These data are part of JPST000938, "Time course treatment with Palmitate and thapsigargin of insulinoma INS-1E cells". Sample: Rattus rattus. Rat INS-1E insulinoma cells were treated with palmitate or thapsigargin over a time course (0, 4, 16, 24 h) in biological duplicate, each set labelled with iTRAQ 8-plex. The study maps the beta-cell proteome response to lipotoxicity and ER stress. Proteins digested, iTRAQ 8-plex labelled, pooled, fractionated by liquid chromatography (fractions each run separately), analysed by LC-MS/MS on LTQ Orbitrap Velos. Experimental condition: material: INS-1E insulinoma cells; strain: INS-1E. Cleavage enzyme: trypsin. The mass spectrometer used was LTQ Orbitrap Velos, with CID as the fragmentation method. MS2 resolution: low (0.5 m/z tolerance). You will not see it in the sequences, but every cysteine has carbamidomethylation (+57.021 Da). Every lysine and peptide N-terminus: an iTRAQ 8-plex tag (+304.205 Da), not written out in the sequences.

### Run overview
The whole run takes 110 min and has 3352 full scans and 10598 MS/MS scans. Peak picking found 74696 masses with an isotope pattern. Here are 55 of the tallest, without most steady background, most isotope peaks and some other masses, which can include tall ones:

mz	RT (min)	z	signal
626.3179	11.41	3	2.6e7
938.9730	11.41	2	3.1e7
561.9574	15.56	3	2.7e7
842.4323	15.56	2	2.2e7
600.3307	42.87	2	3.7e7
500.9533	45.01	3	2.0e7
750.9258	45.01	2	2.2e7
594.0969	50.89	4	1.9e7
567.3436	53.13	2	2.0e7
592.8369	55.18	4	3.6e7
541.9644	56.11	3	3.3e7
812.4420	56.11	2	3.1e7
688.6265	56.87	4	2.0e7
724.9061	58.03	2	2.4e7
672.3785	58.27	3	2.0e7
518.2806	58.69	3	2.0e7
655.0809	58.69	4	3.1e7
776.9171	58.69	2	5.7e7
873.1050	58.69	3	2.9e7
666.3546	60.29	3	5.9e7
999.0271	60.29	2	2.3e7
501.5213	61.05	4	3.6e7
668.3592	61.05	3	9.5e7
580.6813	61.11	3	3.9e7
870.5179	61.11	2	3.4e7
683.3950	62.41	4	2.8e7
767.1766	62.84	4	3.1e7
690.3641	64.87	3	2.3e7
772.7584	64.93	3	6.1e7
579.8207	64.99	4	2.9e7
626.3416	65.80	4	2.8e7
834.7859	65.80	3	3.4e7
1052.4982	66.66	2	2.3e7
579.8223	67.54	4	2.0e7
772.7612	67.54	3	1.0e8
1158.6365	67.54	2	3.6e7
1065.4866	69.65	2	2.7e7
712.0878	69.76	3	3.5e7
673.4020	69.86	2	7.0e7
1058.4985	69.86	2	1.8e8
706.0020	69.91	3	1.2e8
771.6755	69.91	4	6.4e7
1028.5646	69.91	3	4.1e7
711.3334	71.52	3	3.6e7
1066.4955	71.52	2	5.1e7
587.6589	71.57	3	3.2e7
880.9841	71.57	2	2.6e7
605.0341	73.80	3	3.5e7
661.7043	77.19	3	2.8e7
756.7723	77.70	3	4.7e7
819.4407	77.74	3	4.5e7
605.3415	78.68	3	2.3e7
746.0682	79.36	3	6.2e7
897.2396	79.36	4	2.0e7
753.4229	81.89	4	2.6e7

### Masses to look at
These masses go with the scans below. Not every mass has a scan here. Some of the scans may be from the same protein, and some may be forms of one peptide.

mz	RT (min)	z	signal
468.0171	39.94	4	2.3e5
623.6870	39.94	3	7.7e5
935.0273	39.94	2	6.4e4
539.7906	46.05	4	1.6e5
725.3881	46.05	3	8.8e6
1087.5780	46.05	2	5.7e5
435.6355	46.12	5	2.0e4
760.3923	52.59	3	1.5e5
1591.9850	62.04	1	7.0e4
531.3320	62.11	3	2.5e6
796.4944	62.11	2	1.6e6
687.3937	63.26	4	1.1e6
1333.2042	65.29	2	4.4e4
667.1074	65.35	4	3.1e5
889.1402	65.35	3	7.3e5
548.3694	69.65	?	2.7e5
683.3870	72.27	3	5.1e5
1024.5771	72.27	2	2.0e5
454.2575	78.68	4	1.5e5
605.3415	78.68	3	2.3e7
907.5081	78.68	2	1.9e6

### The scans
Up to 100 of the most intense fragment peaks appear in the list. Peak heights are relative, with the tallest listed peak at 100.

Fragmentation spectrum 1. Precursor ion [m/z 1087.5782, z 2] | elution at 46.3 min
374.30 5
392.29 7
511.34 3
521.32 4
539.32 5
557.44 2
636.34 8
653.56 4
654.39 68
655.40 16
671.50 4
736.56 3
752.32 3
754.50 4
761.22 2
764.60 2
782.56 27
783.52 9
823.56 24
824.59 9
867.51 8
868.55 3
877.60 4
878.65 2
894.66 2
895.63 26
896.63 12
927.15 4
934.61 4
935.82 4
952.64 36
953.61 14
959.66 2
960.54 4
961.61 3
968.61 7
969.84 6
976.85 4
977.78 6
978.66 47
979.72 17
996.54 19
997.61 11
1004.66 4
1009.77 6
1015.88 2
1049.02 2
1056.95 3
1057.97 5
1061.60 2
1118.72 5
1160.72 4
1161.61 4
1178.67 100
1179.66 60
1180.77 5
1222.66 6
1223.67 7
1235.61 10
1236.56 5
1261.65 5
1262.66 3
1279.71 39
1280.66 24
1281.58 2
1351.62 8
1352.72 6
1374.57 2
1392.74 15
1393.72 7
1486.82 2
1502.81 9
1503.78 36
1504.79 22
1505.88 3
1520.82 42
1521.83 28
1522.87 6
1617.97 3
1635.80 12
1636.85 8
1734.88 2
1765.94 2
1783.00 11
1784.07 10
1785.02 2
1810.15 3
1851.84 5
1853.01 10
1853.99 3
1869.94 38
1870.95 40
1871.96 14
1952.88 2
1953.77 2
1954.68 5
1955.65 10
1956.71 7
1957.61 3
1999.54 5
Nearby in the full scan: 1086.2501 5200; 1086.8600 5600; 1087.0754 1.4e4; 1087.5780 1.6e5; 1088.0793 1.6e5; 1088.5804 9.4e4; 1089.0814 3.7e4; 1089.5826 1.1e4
Fragment matches: {"y3": 736.56, "y4": 823.56, "y5": 952.64, "y7": 1178.67, "y8": 1279.71, "y9": 1392.74, "y10": 1520.82, "y11": 1635.80, "y12": 1783.00, "b1": 392.29, "b2": 539.32, "b3": 654.39, "b4": 782.56, "b5": 895.63, "b6": 996.54, "b8": 1222.66, "b9": 1351.62, "y5-H2O": 934.61, "y7-H2O": 1160.72, "y7-NH3": 1161.61, "y8-H2O": 1261.65, "y10-H2O": 1502.81, "y11-H2O": 1617.97, "y12-NH3": 1765.94, "b2-H2O": 521.32, "b3-H2O": 636.34, "b5-H2O": 877.60, "b11-H2O": 1853.01, "a2": 511.34, "a4": 754.50, "a5": 867.51, "a6": 968.61, "b3+i": 655.40, "b4+i": 783.52, "y4+i": 824.59, "b5-H2O+i": 878.65, "b5+i": 896.63, "y5+i": 953.61, "b6+i": 997.61, "y7+i": 1179.66, "y8+i": 1280.66, "b9+i": 1352.72, "y9+i": 1393.72, "y10+i": 1521.83, "y11+i": 1636.85, "y12+i": 1784.07}
Top hit: SFDQLTPEESKER [0.99]

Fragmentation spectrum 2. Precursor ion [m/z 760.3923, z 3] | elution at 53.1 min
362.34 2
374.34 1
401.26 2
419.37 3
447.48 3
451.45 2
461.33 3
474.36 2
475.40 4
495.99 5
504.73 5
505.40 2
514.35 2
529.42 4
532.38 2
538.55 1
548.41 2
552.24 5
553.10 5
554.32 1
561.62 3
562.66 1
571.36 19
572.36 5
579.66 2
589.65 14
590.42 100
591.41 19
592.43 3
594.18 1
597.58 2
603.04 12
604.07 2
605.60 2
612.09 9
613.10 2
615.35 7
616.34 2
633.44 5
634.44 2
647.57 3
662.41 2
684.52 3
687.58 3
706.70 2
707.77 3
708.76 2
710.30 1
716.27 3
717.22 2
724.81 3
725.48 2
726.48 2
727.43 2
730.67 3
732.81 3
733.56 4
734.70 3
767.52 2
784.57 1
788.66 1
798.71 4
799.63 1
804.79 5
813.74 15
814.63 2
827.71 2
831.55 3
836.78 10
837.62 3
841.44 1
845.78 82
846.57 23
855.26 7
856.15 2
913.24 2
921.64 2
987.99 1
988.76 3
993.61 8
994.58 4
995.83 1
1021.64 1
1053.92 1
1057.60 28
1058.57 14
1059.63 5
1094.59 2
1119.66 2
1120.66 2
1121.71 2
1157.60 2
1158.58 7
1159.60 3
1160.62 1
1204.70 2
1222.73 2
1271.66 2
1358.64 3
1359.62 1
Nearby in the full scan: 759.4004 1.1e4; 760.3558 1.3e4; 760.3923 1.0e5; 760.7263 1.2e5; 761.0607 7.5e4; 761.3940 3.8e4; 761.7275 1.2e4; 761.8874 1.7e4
Fragment matches: {"y4": 474.36, "y5": 571.36, "y6": 684.52, "y7": 831.55, "y9": 1057.60, "y9^2": 529.42, "y10": 1158.58, "y12": 1358.64, "y15^2": 845.78, "b1": 362.34, "b2": 475.40, "b3": 590.42, "b4": 687.58, "b6": 921.64, "b6^2": 461.33, "b9": 1222.73, "b9^2": 612.09, "b9-H2O": 1204.70, "a2": 447.48, "y15-H2O^2 or y15-NH3^2": 836.78, "b3+i": 591.41, "y9+i": 1058.57, "y10+i": 1159.60, "y12+i": 1359.62}
Top hit: GIDPPHSLTPEM(ox)IPPSDR [0.99]

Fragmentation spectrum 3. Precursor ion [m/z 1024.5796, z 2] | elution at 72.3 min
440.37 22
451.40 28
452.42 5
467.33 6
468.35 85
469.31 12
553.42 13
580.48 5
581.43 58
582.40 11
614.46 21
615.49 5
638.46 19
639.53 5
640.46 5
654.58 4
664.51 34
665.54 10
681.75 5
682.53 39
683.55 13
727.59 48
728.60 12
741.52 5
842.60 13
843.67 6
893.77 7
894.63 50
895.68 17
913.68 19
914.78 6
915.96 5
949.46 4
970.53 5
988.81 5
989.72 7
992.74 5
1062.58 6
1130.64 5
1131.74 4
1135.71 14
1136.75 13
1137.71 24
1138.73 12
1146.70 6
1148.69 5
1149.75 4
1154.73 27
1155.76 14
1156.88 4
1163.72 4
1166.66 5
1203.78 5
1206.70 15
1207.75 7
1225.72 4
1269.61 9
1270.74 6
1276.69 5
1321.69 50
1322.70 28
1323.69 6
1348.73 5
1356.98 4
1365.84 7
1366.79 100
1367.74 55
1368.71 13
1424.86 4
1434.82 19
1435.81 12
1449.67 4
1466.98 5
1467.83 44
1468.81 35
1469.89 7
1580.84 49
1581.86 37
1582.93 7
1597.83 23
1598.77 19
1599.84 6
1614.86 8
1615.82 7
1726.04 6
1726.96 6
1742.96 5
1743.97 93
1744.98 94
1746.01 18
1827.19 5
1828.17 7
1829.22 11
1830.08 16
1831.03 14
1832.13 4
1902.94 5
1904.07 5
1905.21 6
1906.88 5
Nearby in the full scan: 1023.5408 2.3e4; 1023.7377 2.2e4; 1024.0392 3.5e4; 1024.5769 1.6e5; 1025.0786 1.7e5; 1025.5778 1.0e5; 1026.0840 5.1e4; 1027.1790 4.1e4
Fragment matches: {"y1": 451.40, "y2": 614.46, "y3": 727.59, "y4": 842.60, "y5": 913.68, "y7": 1154.73, "y9": 1366.79, "y10": 1467.83, "y11": 1580.84, "b1": 468.35, "b2": 581.43, "b3": 682.53, "b5": 894.63, "b7": 1135.71, "b8": 1206.70, "b9": 1321.69, "b10": 1434.82, "b11": 1597.83, "y7-NH3": 1137.71, "y9-H2O": 1348.73, "b3-H2O": 664.51, "a1": 440.37, "a2": 553.42, "a3": 654.58, "y1+i": 452.42, "b1+i": 469.31, "b2+i": 582.40, "y2+i": 615.49, "b3-H2O+i": 665.54, "b3+i": 683.55, "y3+i": 728.60, "y4+i": 843.67, "b5+i": 895.68, "y5+i": 914.78, "y7-NH3+i": 1138.73, "y7+i": 1155.76, "b8+i": 1207.75, "b9+i": 1322.70, "y9+i": 1367.74, "b10+i": 1435.81, "y10+i": 1468.81, "y11+i": 1581.86, "b11+i": 1598.77}
Top hit: YITPDQLADLYK [0.99]

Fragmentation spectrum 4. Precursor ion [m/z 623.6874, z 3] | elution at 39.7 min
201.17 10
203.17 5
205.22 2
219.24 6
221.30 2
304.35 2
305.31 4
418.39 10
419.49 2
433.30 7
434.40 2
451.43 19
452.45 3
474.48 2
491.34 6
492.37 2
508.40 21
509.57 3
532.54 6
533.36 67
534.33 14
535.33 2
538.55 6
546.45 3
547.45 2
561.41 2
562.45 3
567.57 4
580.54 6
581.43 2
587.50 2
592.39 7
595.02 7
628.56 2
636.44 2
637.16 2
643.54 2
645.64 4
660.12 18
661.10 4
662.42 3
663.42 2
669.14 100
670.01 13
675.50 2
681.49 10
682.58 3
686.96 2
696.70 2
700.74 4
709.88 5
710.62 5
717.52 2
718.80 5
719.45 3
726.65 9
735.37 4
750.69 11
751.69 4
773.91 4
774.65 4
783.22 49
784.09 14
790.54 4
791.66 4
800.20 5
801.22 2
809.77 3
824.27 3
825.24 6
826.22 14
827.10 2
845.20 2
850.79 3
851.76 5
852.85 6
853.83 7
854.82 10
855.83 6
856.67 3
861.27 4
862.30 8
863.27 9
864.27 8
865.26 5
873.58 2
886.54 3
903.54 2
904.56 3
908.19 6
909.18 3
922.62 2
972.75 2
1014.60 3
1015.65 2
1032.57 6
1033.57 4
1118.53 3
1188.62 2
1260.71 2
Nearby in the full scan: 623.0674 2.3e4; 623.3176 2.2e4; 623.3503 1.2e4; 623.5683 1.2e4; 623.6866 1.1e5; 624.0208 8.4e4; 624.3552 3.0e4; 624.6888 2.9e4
Fragment matches: {"y1": 451.43, "y2": 580.54, "y3": 681.49, "y6": 922.62, "y9^2": 669.14, "y10^2": 726.65, "b1": 418.39, "b2": 533.36, "b3": 662.42, "b8^2": 595.02, "y2-H2O": 562.45, "y9-H2O^2": 660.12, "b1+i": 419.49, "y1+i": 452.45, "b2+i": 534.33, "y2+i": 581.43, "b3+i": 663.42, "y3+i": 682.58}
Top hit: LDEREAGITEK [0.99]

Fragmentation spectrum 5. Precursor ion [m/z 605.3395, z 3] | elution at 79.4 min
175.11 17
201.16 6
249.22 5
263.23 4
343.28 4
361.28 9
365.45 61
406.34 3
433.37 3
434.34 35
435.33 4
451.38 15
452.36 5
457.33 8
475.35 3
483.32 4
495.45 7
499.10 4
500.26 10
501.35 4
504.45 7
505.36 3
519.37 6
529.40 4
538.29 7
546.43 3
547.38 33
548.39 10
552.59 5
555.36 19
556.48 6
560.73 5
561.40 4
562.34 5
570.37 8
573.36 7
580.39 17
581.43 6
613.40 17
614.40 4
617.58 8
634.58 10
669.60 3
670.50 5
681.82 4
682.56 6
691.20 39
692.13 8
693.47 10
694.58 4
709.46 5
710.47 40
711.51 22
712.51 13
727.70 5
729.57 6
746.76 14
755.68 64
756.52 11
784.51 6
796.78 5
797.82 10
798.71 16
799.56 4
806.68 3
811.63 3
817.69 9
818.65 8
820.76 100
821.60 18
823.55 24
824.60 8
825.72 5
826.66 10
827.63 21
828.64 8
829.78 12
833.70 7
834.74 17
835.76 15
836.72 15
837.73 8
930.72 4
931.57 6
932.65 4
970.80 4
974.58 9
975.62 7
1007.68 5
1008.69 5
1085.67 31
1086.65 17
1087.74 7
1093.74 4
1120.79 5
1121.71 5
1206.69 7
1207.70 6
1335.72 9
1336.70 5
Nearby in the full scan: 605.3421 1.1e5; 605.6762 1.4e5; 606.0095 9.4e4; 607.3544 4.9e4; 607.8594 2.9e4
Fragment matches: {"y1": 175.11, "y3": 361.28, "y6": 729.57, "y6^2": 365.45, "y10^2": 634.58, "y11^2": 691.20, "b1": 434.34, "b2": 547.38, "b3": 710.47, "b4": 823.55, "b6": 1085.67, "b11^2": 820.76, "y3-H2O": 343.28, "y4-NH3": 500.26, "y5-NH3": 613.40, "y8-NH3": 974.58, "b2-H2O": 529.40, "b3-NH3": 693.47, "a1": 406.34, "a2": 519.37, "b1+i": 435.33, "y4-NH3+i": 501.35, "b2+i": 548.39, "y5-NH3+i": 614.40, "b3-NH3+i": 694.58, "b3+i": 711.51, "b4+i": 824.60, "y8-NH3+i": 975.62, "b6+i": 1086.65}
Top hit: ELYLFDVLRADR [0.99]

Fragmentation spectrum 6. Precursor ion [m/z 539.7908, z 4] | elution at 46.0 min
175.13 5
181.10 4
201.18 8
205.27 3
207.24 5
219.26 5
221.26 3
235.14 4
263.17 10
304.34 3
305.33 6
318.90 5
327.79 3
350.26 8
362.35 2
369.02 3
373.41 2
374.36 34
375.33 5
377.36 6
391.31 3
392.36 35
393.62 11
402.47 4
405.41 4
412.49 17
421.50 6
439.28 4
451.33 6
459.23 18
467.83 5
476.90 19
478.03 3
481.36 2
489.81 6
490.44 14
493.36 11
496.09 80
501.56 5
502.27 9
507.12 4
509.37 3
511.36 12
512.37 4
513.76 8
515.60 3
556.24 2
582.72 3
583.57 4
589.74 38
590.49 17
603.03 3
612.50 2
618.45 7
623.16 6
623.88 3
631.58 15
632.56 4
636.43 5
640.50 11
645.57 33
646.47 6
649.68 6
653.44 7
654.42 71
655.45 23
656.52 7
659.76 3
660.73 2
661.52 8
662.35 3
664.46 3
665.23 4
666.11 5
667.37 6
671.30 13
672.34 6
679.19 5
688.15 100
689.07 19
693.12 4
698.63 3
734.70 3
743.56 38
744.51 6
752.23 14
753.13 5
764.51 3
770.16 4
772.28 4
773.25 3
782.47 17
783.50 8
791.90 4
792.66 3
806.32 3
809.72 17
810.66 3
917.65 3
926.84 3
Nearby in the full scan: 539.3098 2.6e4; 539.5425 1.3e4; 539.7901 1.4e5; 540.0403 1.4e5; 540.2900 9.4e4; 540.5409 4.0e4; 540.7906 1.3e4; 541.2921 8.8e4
Against scan 1, the neutral mass is about 18.01 Da lighter. The peaks in common include that scan's b1, b3 and b4.
Fragment matches: {"y1": 175.13, "y2": 304.34, "y4^2": 412.49, "y5^2": 476.90, "y7^2": 589.74, "y7^3": 393.62, "y8^2": 631.58, "y9^2": 688.15, "y9^3": 459.23, "y10^2": 752.23, "y11^2": 809.72, "b1": 392.36, "b3": 654.42, "b4": 782.47, "a2": 511.36, "b3+i": 655.45, "b4+i": 783.50}
Top hit: SFDQLT(-h2o)PEESKER [0.80]

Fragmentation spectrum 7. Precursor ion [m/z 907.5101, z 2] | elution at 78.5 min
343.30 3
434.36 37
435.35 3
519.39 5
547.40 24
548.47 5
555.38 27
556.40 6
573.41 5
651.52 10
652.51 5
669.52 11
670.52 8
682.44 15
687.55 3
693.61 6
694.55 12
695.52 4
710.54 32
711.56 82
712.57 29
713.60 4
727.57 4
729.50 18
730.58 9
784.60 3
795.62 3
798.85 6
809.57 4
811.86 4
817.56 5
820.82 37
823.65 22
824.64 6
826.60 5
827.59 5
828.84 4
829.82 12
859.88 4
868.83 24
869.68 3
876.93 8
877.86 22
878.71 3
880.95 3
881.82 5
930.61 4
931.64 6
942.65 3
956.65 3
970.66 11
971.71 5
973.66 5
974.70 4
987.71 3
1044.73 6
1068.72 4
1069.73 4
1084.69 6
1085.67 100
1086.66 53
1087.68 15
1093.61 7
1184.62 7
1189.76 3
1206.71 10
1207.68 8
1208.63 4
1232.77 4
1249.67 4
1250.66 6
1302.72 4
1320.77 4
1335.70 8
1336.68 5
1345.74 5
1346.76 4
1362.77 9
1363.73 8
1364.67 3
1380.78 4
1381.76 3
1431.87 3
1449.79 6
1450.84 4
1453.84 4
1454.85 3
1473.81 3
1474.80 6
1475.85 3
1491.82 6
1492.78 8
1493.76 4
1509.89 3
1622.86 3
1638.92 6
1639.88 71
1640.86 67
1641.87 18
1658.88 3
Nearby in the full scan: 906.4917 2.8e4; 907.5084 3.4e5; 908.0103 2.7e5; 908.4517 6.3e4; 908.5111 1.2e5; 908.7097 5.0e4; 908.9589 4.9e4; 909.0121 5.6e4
The same neutral mass as scan 5, at another charge. Recurring here: that scan's b1, b2, b3, b4, b6, b11^2 and y6.
Fragment matches: {"y6": 729.50, "y11": 1380.78, "b1": 434.36, "b2": 547.40, "b3": 710.54, "b4": 823.65, "b5": 970.66, "b6": 1085.67, "b9": 1453.84, "b11": 1639.88, "b11^2": 820.82, "y3-H2O": 343.30, "y7-H2O": 826.60, "y8-H2O": 973.66, "y10-H2O": 1249.67, "y11-H2O": 1362.77, "a2": 519.39, "a3": 682.44, "a4": 795.62, "a5": 942.65, "b1+i": 435.35, "b2+i": 548.47, "y6+i": 730.58, "b4+i": 824.64, "b5+i": 971.71, "y8-H2O+i": 974.70, "b6+i": 1086.66, "y11-H2O+i": 1363.73, "y11+i": 1381.76, "b9+i": 1454.85, "b11+i": 1640.86}
Top hit: ELYLFDVLRADR [0.99]

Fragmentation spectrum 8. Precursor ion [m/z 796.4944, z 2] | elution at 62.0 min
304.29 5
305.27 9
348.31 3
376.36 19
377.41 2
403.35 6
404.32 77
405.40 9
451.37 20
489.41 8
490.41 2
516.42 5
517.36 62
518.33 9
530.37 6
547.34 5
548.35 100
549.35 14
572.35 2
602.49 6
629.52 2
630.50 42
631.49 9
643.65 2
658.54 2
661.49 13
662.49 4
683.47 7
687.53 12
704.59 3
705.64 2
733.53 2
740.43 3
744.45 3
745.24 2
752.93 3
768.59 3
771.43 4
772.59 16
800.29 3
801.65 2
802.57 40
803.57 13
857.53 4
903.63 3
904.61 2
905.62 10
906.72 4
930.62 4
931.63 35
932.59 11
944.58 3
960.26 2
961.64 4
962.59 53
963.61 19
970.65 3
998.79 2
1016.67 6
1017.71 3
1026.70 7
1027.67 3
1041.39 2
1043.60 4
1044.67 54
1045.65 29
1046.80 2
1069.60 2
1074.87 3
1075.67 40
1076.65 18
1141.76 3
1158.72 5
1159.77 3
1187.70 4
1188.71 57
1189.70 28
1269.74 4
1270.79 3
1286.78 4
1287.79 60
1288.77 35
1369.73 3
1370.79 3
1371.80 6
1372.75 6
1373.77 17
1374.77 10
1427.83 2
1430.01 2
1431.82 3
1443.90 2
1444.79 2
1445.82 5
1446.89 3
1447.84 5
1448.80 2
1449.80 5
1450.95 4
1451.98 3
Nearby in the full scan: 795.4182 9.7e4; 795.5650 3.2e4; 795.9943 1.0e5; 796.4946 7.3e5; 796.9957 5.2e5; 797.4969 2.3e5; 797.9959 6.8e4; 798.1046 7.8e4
Fragment matches: {"y1": 451.37, "y2": 548.35, "y3": 661.49, "y5": 905.62, "y6": 962.59, "y7": 1075.67, "y8": 1188.71, "b1": 404.32, "b2": 517.36, "b3": 630.50, "b4": 687.53, "b5": 802.57, "b6": 931.63, "b7": 1044.67, "b8": 1141.76, "y2-H2O": 530.37, "y4-H2O": 772.59, "y6-H2O": 944.58, "b7-H2O": 1026.70, "a1": 376.36, "a2": 489.41, "a3": 602.49, "a6": 903.63, "a7": 1016.67, "b1+i": 405.40, "b2+i": 518.33, "y2+i": 549.35, "b3+i": 631.49, "y3+i": 662.49, "b5+i": 803.57, "y5+i": 906.72, "b6+i": 932.59, "y6+i": 963.61, "b7-H2O+i": 1027.67, "b7+i": 1045.65, "y7+i": 1076.65, "y8+i": 1189.70}
Top hit: VILGDELPK [0.99]

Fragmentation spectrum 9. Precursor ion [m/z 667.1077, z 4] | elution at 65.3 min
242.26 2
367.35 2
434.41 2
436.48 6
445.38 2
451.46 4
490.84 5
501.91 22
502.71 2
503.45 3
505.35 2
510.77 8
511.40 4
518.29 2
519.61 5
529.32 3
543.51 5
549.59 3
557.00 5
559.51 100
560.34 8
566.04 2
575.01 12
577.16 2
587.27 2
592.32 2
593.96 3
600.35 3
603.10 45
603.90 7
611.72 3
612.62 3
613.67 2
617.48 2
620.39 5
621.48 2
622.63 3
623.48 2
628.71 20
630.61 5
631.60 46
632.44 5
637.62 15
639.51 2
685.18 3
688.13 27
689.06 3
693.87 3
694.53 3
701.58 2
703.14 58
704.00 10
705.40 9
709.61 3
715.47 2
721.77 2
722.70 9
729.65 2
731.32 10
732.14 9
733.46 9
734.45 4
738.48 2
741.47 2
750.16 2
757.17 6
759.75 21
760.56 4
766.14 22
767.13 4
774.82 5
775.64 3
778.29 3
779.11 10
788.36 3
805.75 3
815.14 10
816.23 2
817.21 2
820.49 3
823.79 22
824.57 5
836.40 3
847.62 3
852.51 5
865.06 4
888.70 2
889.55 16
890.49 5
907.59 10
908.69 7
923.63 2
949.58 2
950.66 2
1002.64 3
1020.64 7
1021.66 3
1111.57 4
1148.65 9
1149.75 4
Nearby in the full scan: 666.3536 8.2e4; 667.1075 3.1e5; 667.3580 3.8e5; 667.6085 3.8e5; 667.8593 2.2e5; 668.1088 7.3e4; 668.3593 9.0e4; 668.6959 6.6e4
Fragment matches: {"y5": 600.35, "y7": 852.51, "y10^2": 559.51, "y11^2": 603.10, "y13^2": 703.14, "y14^2": 759.75, "b1": 434.41, "b2": 505.35, "b3": 620.39, "b4": 733.46, "b5": 820.49, "b8": 1148.65, "b8^2": 575.01, "b9^2": 631.60, "b10^2": 688.13, "b11^2": 731.32, "y12-H2O^2": 637.62, "b6-H2O": 889.55, "b11-H2O^2": 722.70, "b12-H2O^2": 766.14, "a3": 592.32, "a4": 705.40, "b13^2 or y15^2": 823.79, "b6 or b15^2": 907.59, "b3+i": 621.48, "b4+i": 734.45, "b6-H2O+i": 890.49, "b8+i": 1149.75}
Top hit: EADISSIQILSSPPAHDSPQLR [0.99]

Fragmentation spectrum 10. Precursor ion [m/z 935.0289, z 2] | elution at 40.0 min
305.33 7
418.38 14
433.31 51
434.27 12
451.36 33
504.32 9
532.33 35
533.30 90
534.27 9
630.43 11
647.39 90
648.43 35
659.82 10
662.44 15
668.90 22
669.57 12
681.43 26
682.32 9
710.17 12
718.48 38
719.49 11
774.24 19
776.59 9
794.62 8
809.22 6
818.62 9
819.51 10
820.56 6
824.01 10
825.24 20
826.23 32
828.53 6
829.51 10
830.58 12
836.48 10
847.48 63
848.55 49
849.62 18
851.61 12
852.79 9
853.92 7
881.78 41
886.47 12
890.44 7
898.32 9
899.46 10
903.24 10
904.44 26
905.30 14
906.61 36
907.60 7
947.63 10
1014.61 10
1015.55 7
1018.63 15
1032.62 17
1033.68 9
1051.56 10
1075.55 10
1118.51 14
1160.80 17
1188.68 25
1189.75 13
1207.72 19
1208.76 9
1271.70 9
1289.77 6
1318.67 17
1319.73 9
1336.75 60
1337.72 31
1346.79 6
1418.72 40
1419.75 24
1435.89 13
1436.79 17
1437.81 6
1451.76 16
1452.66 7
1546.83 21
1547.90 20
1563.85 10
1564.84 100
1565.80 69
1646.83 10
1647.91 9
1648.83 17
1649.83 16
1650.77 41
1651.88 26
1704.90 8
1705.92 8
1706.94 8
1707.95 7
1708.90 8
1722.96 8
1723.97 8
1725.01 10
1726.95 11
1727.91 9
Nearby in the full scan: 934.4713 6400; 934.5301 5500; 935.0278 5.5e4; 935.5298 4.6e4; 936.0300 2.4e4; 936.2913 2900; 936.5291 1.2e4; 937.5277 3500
The same neutral mass as scan 4, at another charge and at about the same time. The peaks in common include that scan's b1, b2, b3, y1, y3 and y9^2.
Fragment matches: {"y1": 451.36, "y3": 681.43, "y4": 794.62, "y5": 851.61, "y7": 1051.56, "y8": 1207.72, "y9": 1336.75, "y9^2": 668.90, "y10": 1451.76, "b1": 418.38, "b2": 533.30, "b3": 662.44, "b4": 818.62, "b5": 947.63, "b6": 1018.63, "b7": 1075.55, "b8": 1188.68, "b9": 1289.77, "b10": 1418.72, "y1-H2O": 433.31, "b9-H2O": 1271.70, "b2+i": 534.27, "y3+i": 682.32, "b8+i": 1189.75, "y8+i": 1208.76, "y9+i": 1337.72, "b10+i": 1419.75, "y10+i": 1452.66}
Top hit: LDEREAGITEK [0.99]

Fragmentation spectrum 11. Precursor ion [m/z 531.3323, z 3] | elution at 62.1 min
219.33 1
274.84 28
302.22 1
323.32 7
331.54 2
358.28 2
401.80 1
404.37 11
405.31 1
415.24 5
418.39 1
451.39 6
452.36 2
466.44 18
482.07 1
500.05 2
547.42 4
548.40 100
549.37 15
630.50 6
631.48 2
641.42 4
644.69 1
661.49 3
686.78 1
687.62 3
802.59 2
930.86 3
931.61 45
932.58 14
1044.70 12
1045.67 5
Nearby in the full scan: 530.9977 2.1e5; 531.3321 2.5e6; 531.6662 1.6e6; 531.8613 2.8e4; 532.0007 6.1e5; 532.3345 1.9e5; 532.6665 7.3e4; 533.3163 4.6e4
Same neutral mass as scan 8, at another charge and at about the same time. Shared peaks include scan 8's b3, b4, b5, b6, b7, y1, y2 and y3.
Fragment matches: {"y1": 451.39, "y2": 548.40, "y2^2": 274.84, "y3": 661.49, "b1": 404.37, "b3": 630.50, "b4": 687.62, "b5": 802.59, "b6": 931.61, "b6^2": 466.44, "b7": 1044.70, "b1+i": 405.31, "y1+i": 452.36, "y2+i": 549.37, "b3+i": 631.48, "b6+i": 932.58, "b7+i": 1045.67}
Top hit: VILGDELPK [0.99]

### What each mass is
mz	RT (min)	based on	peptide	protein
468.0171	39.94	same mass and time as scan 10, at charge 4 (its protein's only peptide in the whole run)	LDEREAGITEK	Tpi1 (rests on one peptide)
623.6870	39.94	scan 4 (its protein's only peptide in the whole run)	LDEREAGITEK	Tpi1 (rests on one peptide)
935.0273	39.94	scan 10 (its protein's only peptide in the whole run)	LDEREAGITEK	Tpi1 (rests on one peptide)
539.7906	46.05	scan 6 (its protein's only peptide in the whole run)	SFDQLT(-h2o)PEESKER (uncertain)	Calu, if the peptide is right (rests on one peptide)
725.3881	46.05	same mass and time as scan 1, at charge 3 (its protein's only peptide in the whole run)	SFDQLTPEESKER	Calu (rests on one peptide)
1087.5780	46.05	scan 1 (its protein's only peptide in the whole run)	SFDQLTPEESKER	Calu (rests on one peptide)
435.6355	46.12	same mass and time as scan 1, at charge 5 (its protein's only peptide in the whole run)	SFDQLTPEESKER	Calu (rests on one peptide)
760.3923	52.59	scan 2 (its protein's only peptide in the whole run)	GIDPPHSLTPEM(ox)IPPSDR	Eps15 (rests on one peptide)
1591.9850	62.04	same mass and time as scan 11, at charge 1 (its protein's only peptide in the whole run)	VILGDELPK	Psmb9 (rests on one peptide)
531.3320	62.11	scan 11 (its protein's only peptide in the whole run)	VILGDELPK	Psmb9 (rests on one peptide)
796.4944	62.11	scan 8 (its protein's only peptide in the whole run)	VILGDELPK	Psmb9 (rests on one peptide)
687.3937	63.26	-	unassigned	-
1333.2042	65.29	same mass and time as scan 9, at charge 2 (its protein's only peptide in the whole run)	EADISSIQILSSPPAHDSPQLR	Ppp6r1 (rests on one peptide)
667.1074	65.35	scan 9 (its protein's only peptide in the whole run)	EADISSIQILSSPPAHDSPQLR	Ppp6r1 (rests on one peptide)
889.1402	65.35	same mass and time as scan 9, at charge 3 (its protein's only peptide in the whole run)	EADISSIQILSSPPAHDSPQLR	Ppp6r1 (rests on one peptide)
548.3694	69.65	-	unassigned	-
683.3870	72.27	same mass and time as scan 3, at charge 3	YITPDQLADLYK	Eno1
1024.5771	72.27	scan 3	YITPDQLADLYK	Eno1
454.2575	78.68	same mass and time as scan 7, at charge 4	ELYLFDVLRADR	Asns
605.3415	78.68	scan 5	ELYLFDVLRADR	Asns
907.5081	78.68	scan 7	ELYLFDVLRADR	Asns